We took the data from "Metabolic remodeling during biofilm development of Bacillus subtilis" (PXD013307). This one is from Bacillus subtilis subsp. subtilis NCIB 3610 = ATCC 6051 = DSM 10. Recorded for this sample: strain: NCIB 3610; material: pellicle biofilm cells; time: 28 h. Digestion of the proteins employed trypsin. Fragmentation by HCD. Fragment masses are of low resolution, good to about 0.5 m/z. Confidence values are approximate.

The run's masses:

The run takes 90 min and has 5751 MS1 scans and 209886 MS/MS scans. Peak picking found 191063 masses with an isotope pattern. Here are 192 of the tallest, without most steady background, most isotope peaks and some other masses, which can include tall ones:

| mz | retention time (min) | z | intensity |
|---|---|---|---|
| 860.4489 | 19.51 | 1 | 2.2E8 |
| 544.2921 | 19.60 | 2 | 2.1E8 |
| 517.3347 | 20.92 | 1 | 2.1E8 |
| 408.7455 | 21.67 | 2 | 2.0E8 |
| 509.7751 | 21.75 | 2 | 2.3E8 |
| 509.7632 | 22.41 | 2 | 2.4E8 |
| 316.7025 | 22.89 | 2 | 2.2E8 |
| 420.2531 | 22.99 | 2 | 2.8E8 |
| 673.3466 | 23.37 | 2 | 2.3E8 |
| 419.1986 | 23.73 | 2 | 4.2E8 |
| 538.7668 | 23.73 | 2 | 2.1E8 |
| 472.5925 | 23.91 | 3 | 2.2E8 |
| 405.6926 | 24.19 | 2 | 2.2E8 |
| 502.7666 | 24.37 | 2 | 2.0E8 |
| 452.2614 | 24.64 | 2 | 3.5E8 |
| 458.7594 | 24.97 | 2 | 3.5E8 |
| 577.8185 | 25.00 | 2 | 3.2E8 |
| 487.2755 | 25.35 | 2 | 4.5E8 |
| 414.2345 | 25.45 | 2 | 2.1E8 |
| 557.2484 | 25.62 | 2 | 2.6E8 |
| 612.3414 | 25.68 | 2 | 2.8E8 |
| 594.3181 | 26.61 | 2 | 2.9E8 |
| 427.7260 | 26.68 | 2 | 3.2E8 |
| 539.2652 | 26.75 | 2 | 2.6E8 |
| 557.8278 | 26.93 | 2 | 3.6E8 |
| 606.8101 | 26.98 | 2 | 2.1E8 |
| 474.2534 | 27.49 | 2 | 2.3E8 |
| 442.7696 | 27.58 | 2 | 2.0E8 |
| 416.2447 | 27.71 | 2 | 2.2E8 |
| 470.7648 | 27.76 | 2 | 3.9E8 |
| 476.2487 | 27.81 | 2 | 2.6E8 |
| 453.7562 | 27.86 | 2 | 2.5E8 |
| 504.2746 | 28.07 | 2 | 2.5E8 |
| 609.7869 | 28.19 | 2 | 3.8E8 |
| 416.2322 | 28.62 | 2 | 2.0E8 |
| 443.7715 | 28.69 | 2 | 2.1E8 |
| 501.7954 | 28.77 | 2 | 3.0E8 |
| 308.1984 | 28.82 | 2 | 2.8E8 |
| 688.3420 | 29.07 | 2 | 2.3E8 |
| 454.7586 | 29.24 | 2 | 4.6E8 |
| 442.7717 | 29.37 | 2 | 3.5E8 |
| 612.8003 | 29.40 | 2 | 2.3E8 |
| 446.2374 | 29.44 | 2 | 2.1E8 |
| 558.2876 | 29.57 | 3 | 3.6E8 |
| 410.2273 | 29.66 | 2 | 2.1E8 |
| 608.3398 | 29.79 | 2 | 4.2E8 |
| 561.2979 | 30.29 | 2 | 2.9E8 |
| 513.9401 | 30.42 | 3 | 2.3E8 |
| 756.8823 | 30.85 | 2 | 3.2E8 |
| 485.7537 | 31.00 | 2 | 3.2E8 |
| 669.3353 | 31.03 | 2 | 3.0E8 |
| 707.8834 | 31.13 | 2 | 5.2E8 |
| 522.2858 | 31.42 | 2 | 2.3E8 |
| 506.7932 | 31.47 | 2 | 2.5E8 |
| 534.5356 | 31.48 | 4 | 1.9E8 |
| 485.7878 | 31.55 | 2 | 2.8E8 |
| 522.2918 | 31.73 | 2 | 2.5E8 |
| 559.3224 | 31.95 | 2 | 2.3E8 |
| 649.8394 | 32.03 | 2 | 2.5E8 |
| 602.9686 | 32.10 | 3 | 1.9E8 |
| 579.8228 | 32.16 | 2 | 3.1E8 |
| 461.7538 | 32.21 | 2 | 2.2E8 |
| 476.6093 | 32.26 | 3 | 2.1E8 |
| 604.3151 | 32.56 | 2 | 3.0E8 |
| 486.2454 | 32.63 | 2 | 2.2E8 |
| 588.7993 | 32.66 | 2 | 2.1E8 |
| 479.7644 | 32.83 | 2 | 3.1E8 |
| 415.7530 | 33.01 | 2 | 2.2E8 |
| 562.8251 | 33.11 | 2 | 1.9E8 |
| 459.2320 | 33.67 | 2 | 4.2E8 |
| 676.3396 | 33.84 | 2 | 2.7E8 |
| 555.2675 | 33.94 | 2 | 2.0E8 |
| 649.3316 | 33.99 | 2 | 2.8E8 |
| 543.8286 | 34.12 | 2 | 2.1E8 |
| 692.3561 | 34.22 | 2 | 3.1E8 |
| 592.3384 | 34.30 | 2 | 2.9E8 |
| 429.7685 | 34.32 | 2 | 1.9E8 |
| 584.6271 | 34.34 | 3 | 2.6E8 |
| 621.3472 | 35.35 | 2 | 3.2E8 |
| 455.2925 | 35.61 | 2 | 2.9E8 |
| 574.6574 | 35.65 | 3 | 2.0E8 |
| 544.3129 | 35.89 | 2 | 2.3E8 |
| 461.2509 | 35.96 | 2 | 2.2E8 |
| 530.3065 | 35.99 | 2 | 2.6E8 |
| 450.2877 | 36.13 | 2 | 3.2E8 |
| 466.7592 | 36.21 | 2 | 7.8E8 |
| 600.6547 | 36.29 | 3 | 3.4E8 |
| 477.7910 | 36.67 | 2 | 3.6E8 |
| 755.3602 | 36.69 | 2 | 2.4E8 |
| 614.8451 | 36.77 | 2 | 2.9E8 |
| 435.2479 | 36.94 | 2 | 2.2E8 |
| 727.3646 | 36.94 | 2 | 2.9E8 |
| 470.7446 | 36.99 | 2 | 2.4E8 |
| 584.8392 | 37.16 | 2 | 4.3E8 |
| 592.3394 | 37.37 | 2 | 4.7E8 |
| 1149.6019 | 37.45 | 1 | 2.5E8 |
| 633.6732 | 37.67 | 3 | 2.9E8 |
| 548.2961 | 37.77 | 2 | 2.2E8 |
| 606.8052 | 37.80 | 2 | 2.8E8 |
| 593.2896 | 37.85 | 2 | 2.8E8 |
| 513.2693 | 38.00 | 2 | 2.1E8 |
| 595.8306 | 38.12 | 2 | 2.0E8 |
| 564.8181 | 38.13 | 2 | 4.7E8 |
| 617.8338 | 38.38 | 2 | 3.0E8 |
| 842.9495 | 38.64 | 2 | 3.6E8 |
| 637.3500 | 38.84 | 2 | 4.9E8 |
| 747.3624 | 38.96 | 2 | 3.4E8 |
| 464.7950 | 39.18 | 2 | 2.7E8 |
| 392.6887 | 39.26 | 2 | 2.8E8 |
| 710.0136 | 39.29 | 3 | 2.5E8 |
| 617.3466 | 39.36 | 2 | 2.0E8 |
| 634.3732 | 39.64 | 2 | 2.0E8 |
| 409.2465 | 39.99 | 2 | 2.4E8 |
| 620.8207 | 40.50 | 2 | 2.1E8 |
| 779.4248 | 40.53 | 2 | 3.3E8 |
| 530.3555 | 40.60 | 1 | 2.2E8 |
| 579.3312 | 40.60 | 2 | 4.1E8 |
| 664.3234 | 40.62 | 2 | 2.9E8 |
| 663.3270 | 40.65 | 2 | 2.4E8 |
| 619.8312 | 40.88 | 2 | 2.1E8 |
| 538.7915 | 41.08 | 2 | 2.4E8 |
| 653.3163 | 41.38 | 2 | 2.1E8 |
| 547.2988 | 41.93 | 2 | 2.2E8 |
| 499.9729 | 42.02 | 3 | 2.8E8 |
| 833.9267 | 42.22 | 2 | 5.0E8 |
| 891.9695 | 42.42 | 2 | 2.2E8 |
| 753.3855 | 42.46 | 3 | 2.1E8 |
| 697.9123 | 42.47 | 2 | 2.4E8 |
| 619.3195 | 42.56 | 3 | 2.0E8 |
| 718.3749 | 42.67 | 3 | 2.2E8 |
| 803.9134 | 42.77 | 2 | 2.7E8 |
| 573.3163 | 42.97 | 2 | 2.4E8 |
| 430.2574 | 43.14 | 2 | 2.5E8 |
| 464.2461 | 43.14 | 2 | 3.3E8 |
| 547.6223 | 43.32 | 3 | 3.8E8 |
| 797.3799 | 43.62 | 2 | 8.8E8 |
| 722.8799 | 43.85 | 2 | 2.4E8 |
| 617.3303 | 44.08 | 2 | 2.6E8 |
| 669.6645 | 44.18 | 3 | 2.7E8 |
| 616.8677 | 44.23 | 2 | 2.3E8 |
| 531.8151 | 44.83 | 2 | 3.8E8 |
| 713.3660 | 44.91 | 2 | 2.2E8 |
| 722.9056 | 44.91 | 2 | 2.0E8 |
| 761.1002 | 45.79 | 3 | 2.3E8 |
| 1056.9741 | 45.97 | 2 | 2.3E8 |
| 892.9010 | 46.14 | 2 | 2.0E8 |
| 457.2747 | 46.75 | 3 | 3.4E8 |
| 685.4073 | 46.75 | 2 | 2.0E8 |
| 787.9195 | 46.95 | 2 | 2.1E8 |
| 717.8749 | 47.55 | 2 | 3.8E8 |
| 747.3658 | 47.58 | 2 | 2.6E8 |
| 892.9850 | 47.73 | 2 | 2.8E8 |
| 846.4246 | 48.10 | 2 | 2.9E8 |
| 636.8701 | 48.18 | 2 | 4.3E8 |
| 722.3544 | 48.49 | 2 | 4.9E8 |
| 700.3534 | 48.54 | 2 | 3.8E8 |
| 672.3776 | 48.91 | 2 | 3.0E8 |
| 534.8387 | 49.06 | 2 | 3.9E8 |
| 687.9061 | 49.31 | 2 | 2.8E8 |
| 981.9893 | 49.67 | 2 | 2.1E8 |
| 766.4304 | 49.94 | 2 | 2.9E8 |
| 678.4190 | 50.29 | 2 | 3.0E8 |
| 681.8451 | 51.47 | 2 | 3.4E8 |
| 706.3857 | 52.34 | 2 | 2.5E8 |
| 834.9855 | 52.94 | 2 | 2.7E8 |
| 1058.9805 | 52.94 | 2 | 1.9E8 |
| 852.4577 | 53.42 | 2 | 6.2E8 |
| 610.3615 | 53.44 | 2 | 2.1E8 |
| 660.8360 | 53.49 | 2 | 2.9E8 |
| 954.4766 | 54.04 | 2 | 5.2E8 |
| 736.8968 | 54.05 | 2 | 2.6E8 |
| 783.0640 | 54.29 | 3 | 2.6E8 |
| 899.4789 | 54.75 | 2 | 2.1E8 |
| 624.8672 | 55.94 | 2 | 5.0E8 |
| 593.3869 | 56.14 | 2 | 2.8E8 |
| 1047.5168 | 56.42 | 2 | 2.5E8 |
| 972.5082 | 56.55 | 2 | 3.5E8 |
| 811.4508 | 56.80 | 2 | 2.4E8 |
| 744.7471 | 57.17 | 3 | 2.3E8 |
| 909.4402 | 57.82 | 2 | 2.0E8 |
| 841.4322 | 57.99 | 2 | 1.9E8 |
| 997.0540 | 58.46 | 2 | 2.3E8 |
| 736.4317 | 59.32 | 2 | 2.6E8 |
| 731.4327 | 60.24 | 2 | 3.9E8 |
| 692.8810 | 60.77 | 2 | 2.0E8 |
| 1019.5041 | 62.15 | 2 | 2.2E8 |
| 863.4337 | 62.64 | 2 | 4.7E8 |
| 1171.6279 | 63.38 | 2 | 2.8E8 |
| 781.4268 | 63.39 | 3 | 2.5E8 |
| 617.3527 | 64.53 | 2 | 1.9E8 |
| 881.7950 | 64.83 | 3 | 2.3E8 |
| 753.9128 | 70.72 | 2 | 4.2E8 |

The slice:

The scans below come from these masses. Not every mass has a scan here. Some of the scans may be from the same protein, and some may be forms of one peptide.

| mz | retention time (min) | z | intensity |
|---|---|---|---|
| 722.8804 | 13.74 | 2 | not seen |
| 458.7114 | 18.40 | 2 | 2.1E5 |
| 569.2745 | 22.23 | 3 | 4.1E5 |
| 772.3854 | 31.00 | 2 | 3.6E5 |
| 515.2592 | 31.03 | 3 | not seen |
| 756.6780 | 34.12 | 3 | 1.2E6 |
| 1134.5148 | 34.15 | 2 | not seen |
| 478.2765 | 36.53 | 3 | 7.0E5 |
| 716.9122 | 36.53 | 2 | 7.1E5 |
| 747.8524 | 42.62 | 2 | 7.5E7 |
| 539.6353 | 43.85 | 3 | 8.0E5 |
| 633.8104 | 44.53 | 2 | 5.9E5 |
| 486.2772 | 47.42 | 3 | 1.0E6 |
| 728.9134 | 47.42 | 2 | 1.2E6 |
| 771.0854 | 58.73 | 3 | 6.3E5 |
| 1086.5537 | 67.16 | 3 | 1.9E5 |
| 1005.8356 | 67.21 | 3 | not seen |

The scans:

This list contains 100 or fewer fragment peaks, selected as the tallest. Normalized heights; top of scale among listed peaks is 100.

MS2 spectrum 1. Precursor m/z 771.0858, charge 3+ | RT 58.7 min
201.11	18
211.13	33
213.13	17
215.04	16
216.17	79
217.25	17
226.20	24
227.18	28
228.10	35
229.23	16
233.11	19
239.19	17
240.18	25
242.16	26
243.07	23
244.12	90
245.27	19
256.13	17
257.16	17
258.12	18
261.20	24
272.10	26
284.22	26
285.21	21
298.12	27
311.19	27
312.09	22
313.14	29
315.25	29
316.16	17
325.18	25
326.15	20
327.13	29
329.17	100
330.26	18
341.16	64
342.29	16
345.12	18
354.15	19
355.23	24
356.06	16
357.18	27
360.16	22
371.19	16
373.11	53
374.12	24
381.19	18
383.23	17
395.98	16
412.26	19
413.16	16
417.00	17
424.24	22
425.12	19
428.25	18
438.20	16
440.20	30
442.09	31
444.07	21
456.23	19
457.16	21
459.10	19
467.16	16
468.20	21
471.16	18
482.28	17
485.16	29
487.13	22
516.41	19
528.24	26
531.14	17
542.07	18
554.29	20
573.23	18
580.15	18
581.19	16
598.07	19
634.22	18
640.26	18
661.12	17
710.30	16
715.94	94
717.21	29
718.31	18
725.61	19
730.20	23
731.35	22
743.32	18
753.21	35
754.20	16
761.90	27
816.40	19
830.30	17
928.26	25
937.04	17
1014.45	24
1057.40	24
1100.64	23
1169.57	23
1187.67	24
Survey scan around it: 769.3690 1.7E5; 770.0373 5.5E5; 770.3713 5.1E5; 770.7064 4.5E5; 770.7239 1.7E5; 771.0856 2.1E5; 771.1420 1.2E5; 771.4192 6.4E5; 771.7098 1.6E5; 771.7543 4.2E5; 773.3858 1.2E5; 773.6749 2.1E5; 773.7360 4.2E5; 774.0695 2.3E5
Fragment matches: 244.12 = y2; 256.13 = a3; 284.22 = b3; 341.16 = b4; 357.18 = y3; 440.20 = b5; 573.23 = y5; 710.30 = y6; 715.94 = y12^2; 1014.45 = y18^2; 1057.40 = y9
First choice: AIVGVSQLLPLYESMHESLPK
Assignment confidence: 99%
Lower-ranked matches: none

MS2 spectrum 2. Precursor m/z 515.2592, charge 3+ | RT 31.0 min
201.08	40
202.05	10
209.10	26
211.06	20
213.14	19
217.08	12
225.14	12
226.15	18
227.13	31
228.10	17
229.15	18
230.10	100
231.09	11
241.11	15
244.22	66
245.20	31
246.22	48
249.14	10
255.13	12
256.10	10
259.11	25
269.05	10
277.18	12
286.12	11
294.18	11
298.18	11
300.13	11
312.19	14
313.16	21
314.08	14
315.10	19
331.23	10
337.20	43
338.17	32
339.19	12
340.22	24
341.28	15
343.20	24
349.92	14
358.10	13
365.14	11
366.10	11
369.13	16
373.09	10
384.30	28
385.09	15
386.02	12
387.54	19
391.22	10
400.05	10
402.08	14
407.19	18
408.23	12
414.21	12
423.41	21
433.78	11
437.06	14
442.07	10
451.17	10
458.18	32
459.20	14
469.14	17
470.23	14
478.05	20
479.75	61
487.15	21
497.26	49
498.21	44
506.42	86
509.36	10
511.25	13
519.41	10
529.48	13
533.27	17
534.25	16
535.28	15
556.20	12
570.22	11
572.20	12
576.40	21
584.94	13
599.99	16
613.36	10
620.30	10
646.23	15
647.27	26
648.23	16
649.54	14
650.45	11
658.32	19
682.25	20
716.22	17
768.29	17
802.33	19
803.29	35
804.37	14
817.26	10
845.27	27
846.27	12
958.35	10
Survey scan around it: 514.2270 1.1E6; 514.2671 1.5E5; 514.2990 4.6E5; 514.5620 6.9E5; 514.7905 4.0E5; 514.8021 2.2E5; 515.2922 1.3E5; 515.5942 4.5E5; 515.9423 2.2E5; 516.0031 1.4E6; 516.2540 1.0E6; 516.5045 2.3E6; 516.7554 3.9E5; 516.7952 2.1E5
Fragment matches: 201.08 = a2; 229.15 = b2 or y2-NH3; 246.22 = y2; 358.10 = b3; 458.18 = y4; 459.20 = y4 13C; 479.75 = y8^2; 487.15 = b4; 529.48 = y9^2; 658.32 = y11^2; 682.25 = y6; 845.27 = y7; 846.27 = y7 13C; 958.35 = y8
First choice: EVEEVLYSHPDVK
Assignment confidence: 99%
Lower-ranked matches: none

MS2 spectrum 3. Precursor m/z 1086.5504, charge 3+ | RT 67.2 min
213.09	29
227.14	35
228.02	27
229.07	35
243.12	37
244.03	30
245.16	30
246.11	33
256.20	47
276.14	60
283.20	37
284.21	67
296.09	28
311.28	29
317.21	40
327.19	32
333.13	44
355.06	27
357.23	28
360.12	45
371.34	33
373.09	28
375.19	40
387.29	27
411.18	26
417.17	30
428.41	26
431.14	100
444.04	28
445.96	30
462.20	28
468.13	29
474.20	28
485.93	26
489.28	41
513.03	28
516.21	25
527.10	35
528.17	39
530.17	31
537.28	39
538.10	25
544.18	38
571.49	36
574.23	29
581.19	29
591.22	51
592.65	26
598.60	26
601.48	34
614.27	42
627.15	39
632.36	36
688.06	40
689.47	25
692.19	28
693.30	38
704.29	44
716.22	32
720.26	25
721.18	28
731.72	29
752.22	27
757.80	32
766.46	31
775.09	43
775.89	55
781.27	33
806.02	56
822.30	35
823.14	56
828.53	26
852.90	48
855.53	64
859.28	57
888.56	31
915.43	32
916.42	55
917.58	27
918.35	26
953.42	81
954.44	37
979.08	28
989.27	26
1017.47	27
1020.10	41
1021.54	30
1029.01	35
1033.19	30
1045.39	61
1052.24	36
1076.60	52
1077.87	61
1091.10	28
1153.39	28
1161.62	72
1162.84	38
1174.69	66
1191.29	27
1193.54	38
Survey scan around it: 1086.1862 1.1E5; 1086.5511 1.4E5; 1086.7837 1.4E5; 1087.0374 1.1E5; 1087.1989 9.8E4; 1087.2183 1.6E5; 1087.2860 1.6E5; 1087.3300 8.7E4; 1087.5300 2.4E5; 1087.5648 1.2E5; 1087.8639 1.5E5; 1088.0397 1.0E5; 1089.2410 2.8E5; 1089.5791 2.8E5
Fragment matches: 246.11 = y2; 317.21 = y3; 431.14 = y4; 530.17 = y5; 537.28 = b5; 692.19 = b12^2; 693.30 = b7; 806.02 = b15^2; 822.30 = b8; 852.90 = y16^2; 855.53 = b16^2; 859.28 = y8; 916.42 = y9; 917.58 = y9 13C; 953.42 = b9; 954.44 = b9 13C; 1045.39 = y10; 1153.39 = y21^2; 1174.69 = y11
First choice: ATLHNGVEMPWFGLGVFQVEEGSELVNAVK
Assignment confidence: 99%
Lower-ranked matches: none

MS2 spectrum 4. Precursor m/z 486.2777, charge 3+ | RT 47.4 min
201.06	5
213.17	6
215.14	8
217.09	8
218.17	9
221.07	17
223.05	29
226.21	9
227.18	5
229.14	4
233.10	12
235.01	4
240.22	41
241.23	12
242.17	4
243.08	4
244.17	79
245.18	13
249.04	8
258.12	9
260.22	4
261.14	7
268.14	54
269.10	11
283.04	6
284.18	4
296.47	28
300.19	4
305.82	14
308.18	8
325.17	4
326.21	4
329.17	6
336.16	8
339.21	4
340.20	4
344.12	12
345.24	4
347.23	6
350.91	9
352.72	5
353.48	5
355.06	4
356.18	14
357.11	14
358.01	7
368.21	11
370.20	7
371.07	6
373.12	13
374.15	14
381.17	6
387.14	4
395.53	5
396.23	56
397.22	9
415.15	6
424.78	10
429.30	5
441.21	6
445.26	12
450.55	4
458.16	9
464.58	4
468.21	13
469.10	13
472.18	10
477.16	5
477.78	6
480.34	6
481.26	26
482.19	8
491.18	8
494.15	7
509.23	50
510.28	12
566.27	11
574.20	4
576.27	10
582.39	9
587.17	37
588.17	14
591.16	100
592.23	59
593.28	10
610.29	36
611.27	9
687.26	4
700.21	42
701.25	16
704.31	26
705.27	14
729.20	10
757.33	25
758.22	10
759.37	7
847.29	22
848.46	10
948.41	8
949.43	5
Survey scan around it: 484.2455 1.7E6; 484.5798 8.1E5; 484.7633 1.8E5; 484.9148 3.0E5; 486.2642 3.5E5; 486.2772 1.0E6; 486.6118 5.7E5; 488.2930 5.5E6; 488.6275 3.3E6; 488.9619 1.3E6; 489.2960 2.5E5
Fragment matches: 244.17 = y2; 305.82 = b6^2; 325.17 = b3; 350.91 = y6^2; 357.11 = y3; 396.23 = b4; 397.22 = b4 13C; 472.18 = y4; 481.26 = a5; 491.18 = b5-H2O; 509.23 = b5; 510.28 = b5 13C; 587.17 = y5; 588.17 = y5 13C; 610.29 = b6; 611.27 = b6 13C; 700.21 = y6; 701.25 = y6 13C; 757.33 = b7; 758.22 = b7 13C; 847.29 = y7; 848.46 = y7 13C; 948.41 = y8; 949.43 = y8 13C
First choice: RPAAITFLDDIPK
Assignment confidence: 99%
Lower-ranked matches: none

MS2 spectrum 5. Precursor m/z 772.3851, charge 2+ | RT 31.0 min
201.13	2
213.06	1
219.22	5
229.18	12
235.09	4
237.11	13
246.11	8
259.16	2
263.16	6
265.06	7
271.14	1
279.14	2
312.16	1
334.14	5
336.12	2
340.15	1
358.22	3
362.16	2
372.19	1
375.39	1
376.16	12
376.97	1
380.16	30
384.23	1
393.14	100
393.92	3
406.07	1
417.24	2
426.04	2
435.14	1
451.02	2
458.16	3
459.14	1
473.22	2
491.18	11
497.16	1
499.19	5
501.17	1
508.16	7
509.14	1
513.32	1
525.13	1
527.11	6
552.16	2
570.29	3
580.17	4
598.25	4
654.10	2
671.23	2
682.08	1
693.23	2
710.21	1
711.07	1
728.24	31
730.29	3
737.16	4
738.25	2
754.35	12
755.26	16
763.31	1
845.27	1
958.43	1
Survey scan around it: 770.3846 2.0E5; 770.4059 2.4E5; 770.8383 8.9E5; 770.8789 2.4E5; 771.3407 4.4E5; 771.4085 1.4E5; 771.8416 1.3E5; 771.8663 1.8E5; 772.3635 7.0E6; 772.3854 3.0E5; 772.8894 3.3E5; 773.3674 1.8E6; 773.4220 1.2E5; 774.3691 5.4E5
Same neutral mass as scan 2, at another charge and at about the same time. Recurring here: that scan's b3, y2 and y4.
Fragment matches: 229.18 = b2; 246.11 = y2; 358.22 = b3; 458.16 = y4
First choice: EVEEVLYSHPDVK
Assignment confidence: 90%
Lower-ranked matches: none

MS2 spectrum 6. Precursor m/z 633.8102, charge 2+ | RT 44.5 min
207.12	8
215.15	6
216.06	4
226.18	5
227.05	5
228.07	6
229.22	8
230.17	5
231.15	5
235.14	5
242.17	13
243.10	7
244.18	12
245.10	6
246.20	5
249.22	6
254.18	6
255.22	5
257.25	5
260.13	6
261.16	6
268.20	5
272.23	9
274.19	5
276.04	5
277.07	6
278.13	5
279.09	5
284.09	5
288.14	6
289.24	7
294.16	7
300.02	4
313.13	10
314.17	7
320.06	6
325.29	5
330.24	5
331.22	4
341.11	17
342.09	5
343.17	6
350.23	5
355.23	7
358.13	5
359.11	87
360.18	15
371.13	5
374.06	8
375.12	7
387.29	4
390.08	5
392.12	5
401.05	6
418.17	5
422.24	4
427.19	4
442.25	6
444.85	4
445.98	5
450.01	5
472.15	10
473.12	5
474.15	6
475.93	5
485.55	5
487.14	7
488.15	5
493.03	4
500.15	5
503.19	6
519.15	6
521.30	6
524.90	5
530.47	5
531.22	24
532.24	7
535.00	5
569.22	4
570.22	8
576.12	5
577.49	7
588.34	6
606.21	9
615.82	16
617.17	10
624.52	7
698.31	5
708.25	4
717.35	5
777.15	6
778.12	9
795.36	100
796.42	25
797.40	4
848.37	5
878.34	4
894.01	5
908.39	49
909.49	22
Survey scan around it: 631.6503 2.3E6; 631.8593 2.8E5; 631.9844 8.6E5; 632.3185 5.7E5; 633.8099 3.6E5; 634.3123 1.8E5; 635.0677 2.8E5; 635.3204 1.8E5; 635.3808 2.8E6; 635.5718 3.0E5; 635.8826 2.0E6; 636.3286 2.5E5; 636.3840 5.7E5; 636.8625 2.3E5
Fragment matches: 228.07 = y2-H2O; 341.11 = b3-H2O; 359.11 = b3 or y3; 472.15 = b4; 474.15 = y4; 531.22 = y5; 532.24 = y5 13C; 617.17 = b5-H2O; 795.36 = y7; 796.42 = y7 13C; 908.39 = y8; 909.49 = y8 13C
First choice: DGWLYTGDLAR
Assignment confidence: 99%
Lower-ranked matches: none

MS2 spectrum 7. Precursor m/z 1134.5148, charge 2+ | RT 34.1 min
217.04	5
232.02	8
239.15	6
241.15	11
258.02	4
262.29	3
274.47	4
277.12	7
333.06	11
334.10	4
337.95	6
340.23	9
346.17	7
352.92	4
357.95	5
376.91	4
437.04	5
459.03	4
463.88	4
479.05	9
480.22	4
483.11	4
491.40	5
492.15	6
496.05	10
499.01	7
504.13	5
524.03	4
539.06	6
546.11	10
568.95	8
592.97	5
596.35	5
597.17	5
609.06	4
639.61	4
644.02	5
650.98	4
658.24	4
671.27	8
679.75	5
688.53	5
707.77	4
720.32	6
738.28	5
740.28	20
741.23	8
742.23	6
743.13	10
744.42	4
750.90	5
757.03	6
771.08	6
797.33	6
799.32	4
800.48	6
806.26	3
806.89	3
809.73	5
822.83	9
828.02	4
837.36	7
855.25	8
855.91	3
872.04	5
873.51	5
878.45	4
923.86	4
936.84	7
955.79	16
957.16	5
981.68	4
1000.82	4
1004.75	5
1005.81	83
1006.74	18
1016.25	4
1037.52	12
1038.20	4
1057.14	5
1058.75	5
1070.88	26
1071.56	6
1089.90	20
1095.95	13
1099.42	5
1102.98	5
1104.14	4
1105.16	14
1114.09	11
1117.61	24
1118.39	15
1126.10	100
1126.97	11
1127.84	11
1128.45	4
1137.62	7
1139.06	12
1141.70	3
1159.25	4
Fragment matches: 232.02 = y2; 241.15 = b2-H2O; 333.06 = y3; 340.23 = b3-H2O; 357.95 = b3; 479.05 = y4-NH3; 496.05 = y4 or b4-H2O; 596.35 = b5-NH3; 740.28 = y6; 741.23 = y6 13C; 837.36 = b7-H2O; 855.25 = b7; 955.79 = y15^2; 1005.81 = y16^2; 1037.52 = y8
First choice: EEVRVEIC[Carbamidomethyl]SEC[Carbamidomethyl]HPFYTGR
Assignment confidence: 99%
Lower-ranked matches: none

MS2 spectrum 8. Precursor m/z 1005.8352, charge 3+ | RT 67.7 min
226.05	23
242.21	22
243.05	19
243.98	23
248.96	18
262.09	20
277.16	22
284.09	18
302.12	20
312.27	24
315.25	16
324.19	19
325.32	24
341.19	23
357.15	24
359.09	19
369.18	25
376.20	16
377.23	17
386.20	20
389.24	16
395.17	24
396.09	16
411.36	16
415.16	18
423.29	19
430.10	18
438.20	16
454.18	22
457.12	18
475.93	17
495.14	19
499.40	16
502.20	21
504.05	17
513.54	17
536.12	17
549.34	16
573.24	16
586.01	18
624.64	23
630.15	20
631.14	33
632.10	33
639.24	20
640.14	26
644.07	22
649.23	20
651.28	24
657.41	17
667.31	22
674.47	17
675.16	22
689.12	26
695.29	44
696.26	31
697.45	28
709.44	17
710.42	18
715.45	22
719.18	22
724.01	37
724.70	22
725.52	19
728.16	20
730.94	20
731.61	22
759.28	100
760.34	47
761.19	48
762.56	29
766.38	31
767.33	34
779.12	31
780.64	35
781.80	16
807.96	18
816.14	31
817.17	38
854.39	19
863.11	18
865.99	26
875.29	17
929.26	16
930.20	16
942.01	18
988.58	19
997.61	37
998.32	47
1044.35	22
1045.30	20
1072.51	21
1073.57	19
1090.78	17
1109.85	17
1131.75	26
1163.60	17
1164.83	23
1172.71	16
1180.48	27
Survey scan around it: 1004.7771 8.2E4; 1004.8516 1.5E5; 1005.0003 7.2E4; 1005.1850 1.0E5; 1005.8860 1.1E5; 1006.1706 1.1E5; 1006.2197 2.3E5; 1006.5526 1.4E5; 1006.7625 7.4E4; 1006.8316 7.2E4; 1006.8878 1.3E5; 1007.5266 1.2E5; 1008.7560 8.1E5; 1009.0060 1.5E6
Fragment matches: -
First choice: unknown

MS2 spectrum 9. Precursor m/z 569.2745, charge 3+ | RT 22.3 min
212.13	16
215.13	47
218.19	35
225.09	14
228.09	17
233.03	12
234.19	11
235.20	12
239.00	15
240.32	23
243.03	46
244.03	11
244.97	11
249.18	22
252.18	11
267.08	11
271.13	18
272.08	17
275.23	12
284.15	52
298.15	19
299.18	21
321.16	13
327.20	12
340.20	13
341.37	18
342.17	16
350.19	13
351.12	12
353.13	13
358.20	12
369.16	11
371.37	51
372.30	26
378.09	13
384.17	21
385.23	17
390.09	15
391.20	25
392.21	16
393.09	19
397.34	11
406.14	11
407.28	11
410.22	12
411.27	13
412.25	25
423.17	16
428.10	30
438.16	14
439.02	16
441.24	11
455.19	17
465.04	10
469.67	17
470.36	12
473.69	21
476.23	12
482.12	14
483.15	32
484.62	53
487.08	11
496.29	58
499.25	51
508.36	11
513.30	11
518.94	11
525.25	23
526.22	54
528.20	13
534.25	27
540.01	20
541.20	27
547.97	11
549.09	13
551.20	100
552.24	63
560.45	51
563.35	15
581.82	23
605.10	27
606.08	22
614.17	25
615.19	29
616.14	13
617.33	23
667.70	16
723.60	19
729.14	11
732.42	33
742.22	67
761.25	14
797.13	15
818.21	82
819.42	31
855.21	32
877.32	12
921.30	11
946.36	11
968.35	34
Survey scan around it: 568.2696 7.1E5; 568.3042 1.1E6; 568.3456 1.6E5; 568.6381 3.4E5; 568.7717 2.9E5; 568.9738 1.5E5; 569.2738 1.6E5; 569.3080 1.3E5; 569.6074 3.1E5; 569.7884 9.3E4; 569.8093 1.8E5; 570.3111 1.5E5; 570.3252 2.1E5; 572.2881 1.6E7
Fragment matches: 215.13 = a2; 225.09 = b2-H2O; 243.03 = b2; 406.14 = y3; 473.69 = y8^2; 551.20 = b10^2; 581.82 = y10^2; 617.33 = y11^2; 667.70 = y12^2; 732.42 = y13^2; 818.21 = y7; 946.36 = y8
First choice: LEETASEKPDSIAC[Carbamidomethyl]R
Assignment confidence: 99%
Lower-ranked matches: none

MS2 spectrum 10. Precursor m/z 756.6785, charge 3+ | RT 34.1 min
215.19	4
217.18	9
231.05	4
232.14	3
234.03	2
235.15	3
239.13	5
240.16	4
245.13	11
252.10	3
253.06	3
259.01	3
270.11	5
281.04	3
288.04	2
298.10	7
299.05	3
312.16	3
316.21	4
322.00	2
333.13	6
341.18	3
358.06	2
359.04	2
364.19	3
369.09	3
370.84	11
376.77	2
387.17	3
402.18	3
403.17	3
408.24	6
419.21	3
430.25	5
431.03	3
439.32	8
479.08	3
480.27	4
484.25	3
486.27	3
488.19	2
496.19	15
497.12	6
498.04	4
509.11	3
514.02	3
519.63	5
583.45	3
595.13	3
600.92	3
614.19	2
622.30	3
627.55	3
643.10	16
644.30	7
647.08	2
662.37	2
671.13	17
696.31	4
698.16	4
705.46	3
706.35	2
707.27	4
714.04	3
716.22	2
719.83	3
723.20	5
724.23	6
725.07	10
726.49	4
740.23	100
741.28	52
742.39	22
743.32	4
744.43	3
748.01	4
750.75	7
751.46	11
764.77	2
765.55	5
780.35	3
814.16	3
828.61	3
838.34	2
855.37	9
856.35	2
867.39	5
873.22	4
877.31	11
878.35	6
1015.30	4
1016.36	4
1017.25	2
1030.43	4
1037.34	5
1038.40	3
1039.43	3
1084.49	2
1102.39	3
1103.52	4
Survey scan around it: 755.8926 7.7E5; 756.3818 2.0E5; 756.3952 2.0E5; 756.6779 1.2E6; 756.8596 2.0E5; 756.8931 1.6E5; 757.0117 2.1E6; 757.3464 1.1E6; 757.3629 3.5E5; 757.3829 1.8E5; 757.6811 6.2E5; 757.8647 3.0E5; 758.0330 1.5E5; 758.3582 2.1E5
The same neutral mass as scan 7, at another charge and at about the same time. Shared peaks include that scan's b3, b7, y3, y6 and y8.
Fragment matches: 259.01 = b2; 333.13 = y3; 358.06 = b3; 370.84 = y6^2; 496.19 = y4; 643.10 = y5; 740.23 = y6; 741.28 = y6 13C; 855.37 = b7; 856.35 = b7 13C; 877.31 = y7; 878.35 = y7 13C; 1037.34 = y8; 1038.40 = y8 13C; 1102.39 = b9
First choice: EEVRVEIC[Carbamidomethyl]SEC[Carbamidomethyl]HPFYTGR
Assignment confidence: 99%
Lower-ranked matches: none

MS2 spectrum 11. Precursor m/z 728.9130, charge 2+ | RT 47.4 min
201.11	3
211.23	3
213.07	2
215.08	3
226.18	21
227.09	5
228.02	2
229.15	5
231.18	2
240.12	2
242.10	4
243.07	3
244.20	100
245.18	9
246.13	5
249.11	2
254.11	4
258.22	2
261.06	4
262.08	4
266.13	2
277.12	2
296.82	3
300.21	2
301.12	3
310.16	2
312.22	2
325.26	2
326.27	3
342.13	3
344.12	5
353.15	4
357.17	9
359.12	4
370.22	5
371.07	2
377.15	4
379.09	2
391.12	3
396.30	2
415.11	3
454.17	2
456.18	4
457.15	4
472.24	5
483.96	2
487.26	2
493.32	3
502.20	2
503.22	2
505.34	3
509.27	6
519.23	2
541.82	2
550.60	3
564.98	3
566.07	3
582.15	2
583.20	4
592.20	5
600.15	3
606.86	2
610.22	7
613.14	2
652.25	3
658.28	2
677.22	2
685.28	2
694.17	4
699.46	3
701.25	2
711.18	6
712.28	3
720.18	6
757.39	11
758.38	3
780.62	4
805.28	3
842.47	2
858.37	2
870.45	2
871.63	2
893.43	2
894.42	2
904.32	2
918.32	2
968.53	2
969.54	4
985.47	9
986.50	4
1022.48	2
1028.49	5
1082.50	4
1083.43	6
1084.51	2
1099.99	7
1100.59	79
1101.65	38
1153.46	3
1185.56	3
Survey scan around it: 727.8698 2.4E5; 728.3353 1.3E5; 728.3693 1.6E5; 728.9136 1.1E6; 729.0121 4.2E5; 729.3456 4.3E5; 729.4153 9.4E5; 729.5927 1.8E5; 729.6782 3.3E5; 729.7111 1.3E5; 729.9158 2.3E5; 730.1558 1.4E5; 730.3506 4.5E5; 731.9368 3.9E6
The same neutral mass as scan 4, in a different charge state and at about the same time. Recurring here: that scan's b5, b6, b7, y2, y3 and y4.
Fragment matches: 226.18 = a2 or y2-H2O; 244.20 = y2; 254.11 = b2; 357.17 = y3; 454.17 = y4-H2O; 472.24 = y4; 509.27 = b5; 610.22 = b6; 757.39 = b7; 758.38 = b7 13C; 870.45 = b8; 968.53 = b9-NH3; 985.47 = b9; 986.50 = b9 13C; 1082.50 = b10-H2O; 1100.59 = b10; 1101.65 = b10 13C
First choice: RPAAITFLDDIPK
Assignment confidence: 99%
Lower-ranked matches: none

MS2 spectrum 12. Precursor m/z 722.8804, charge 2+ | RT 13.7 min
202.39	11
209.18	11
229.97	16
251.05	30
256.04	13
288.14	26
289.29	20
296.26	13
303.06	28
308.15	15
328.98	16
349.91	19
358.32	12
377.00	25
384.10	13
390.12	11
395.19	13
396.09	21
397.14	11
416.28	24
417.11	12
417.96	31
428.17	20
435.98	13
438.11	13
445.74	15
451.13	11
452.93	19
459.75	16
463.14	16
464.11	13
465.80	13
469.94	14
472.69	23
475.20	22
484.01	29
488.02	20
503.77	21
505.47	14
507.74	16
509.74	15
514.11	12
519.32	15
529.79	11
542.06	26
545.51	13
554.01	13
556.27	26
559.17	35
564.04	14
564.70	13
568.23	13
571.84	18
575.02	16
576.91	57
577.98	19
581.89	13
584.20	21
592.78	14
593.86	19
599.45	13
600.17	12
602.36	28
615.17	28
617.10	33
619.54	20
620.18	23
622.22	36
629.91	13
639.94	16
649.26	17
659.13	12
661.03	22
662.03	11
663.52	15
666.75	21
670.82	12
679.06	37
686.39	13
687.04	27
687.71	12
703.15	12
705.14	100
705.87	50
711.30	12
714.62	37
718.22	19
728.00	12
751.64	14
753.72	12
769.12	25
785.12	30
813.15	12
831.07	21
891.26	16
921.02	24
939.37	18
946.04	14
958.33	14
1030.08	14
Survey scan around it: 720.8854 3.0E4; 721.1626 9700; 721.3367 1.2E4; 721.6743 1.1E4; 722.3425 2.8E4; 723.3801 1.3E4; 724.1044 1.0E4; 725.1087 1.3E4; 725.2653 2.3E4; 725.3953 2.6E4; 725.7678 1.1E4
Fragment matches: -
First choice: no reliable match

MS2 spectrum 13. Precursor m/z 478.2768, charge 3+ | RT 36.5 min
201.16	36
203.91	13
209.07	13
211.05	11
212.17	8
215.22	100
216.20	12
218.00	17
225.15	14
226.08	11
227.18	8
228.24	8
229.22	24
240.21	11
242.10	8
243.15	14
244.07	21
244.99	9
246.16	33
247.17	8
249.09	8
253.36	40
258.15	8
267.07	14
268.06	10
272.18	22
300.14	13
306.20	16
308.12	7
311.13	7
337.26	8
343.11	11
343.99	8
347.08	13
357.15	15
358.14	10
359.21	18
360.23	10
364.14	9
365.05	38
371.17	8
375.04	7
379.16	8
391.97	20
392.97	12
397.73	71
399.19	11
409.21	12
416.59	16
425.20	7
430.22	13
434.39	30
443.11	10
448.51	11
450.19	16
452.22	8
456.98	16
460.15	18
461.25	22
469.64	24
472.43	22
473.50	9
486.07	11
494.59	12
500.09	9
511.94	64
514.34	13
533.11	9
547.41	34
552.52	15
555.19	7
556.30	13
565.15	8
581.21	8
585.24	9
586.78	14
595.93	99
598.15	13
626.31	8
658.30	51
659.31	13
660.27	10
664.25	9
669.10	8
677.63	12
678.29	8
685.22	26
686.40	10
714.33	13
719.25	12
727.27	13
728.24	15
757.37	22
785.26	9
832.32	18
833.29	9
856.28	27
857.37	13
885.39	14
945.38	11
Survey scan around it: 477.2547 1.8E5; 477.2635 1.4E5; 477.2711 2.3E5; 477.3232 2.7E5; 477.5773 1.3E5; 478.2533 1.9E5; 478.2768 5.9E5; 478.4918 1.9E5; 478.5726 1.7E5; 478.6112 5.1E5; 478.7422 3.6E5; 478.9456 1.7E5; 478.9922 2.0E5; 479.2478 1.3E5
Fragment matches: 243.15 = b2; 246.16 = y2; 359.21 = y3; 397.73 = y11^3; 434.39 = y8-H2O^2; 443.11 = y8^2; 511.94 = y9^2; 547.41 = y10^2; 595.93 = y11^2; 658.30 = y6; 659.31 = y6 13C; 757.37 = y7; 832.32 = b8; 833.29 = b8 13C; 885.39 = y8
First choice: ELPAHQVGELIVK
Assignment confidence: 99%
Lower-ranked matches: none

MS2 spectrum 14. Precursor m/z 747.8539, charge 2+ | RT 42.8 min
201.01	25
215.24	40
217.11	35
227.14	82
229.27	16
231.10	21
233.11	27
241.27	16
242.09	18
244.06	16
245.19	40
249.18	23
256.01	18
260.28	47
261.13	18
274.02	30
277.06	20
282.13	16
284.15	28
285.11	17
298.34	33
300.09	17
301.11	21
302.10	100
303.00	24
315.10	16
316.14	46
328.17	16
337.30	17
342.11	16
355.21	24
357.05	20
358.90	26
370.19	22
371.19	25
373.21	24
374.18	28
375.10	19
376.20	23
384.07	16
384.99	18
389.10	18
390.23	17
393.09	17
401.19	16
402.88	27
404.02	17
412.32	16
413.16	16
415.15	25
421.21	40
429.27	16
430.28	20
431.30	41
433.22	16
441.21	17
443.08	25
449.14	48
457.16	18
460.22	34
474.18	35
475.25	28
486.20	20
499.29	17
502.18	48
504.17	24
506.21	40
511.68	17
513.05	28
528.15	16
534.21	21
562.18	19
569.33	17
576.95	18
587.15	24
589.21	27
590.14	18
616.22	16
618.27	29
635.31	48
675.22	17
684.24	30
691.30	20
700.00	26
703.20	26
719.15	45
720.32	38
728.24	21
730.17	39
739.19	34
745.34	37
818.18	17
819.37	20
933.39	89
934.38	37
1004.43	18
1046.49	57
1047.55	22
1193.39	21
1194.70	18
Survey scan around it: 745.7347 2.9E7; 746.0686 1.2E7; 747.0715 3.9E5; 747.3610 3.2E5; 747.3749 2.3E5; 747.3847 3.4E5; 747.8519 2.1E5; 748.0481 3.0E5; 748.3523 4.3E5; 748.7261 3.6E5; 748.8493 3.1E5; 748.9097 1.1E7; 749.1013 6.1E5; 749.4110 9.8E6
Fragment matches: 227.14 = b2-NH3; 244.06 = b2; 260.28 = y2; 355.21 = b3-H2O; 373.21 = b3; 374.18 = y3; 431.30 = y4; 443.08 = b4-NH3; 460.22 = b4; 589.21 = y6; 739.19 = precursor-H2O^2; 1046.49 = b10-H2O; 1047.55 = b10-H2O 13C
First choice: RSESSNNMGTGNIK
Assignment confidence: 90%
Lower-ranked matches: none

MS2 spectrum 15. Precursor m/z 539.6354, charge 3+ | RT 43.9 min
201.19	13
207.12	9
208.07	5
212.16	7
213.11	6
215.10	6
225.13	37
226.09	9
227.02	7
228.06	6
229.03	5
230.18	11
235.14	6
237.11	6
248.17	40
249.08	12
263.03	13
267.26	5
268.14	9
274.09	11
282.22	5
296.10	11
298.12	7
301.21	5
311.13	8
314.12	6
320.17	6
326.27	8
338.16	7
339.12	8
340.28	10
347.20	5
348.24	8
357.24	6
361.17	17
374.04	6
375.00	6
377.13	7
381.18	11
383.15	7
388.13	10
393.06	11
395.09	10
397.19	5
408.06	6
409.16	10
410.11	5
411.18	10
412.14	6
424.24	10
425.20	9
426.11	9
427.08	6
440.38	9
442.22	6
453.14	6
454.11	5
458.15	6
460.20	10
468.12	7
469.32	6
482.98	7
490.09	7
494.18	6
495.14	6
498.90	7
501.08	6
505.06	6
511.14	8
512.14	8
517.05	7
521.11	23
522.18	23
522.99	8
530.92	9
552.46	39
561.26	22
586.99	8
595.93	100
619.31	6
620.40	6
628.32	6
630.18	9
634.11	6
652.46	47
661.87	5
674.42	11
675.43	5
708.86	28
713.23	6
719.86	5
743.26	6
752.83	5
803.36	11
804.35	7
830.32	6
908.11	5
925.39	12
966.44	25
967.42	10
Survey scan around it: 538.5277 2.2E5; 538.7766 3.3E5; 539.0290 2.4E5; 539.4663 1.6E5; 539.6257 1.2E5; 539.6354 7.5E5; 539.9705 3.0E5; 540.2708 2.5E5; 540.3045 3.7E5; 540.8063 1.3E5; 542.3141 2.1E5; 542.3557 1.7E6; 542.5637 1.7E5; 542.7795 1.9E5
Fragment matches: -
First choice: not identified

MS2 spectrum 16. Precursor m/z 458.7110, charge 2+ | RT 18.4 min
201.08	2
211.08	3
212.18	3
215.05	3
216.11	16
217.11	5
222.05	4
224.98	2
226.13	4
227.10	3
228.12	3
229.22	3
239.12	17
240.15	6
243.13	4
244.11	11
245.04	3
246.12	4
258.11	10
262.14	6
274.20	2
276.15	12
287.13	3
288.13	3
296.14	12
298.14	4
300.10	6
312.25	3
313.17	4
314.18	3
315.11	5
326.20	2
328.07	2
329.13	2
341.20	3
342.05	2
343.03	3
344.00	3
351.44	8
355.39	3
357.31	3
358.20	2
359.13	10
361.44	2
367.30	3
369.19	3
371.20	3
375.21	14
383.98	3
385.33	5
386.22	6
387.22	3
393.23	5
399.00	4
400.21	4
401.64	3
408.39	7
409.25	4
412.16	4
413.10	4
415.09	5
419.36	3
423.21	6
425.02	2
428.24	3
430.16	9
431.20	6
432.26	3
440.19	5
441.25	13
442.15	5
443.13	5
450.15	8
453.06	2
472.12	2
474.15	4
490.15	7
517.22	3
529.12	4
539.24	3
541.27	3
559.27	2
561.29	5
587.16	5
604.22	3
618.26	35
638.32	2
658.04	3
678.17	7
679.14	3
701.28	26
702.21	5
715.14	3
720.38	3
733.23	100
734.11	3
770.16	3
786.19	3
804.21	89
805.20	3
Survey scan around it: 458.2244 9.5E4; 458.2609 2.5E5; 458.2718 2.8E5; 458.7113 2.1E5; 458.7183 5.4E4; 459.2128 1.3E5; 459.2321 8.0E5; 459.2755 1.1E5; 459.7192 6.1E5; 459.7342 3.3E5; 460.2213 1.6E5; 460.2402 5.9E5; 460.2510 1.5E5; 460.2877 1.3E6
Fragment matches: -
First choice: no confident match

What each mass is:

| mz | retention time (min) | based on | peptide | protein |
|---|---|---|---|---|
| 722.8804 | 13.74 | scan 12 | not assigned | - |
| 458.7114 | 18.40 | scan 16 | not assigned | - |
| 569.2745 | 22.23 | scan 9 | LEETASEKPDSIAC[Carbamidomethyl]R | lcfB |
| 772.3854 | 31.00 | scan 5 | EVEEVLYSHPDVK | lcfB |
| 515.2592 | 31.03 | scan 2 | EVEEVLYSHPDVK | lcfB |
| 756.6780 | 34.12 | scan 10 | EEVRVEIC[Carbamidomethyl]SEC[Carbamidomethyl]HPFYTGR | rpmE |
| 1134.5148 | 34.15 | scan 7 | EEVRVEIC[Carbamidomethyl]SEC[Carbamidomethyl]HPFYTGR | rpmE |
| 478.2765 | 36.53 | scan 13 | ELPAHQVGELIVK | lcfB |
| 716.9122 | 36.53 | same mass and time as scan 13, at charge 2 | ELPAHQVGELIVK | lcfB |
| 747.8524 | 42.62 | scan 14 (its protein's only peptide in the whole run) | RSESSNNMGTGNIK | Ribonuclease YeeF family protein (A0A8I2BAV0) (rests on one peptide) |
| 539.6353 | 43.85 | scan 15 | not assigned | - |
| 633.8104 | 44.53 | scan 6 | DGWLYTGDLAR | lcfB |
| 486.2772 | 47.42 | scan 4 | RPAAITFLDDIPK | lcfB |
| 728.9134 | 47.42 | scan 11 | RPAAITFLDDIPK | lcfB |
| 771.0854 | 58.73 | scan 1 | AIVGVSQLLPLYESMHESLPK | lcfB |
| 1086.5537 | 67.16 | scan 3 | ATLHNGVEMPWFGLGVFQVEEGSELVNAVK | ytbE |
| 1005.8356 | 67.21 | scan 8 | not assigned | - |

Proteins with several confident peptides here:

- Scans 1, 2, 4, 5, 6, 9, 11 and 13: 6 peptides of Long-chain-fatty-acid--CoA ligase (lcfB, O07610). These scans cover residues 7-21, 101-121, 356-368, 389-399, 427-439 and 484-496 of its 513 residues.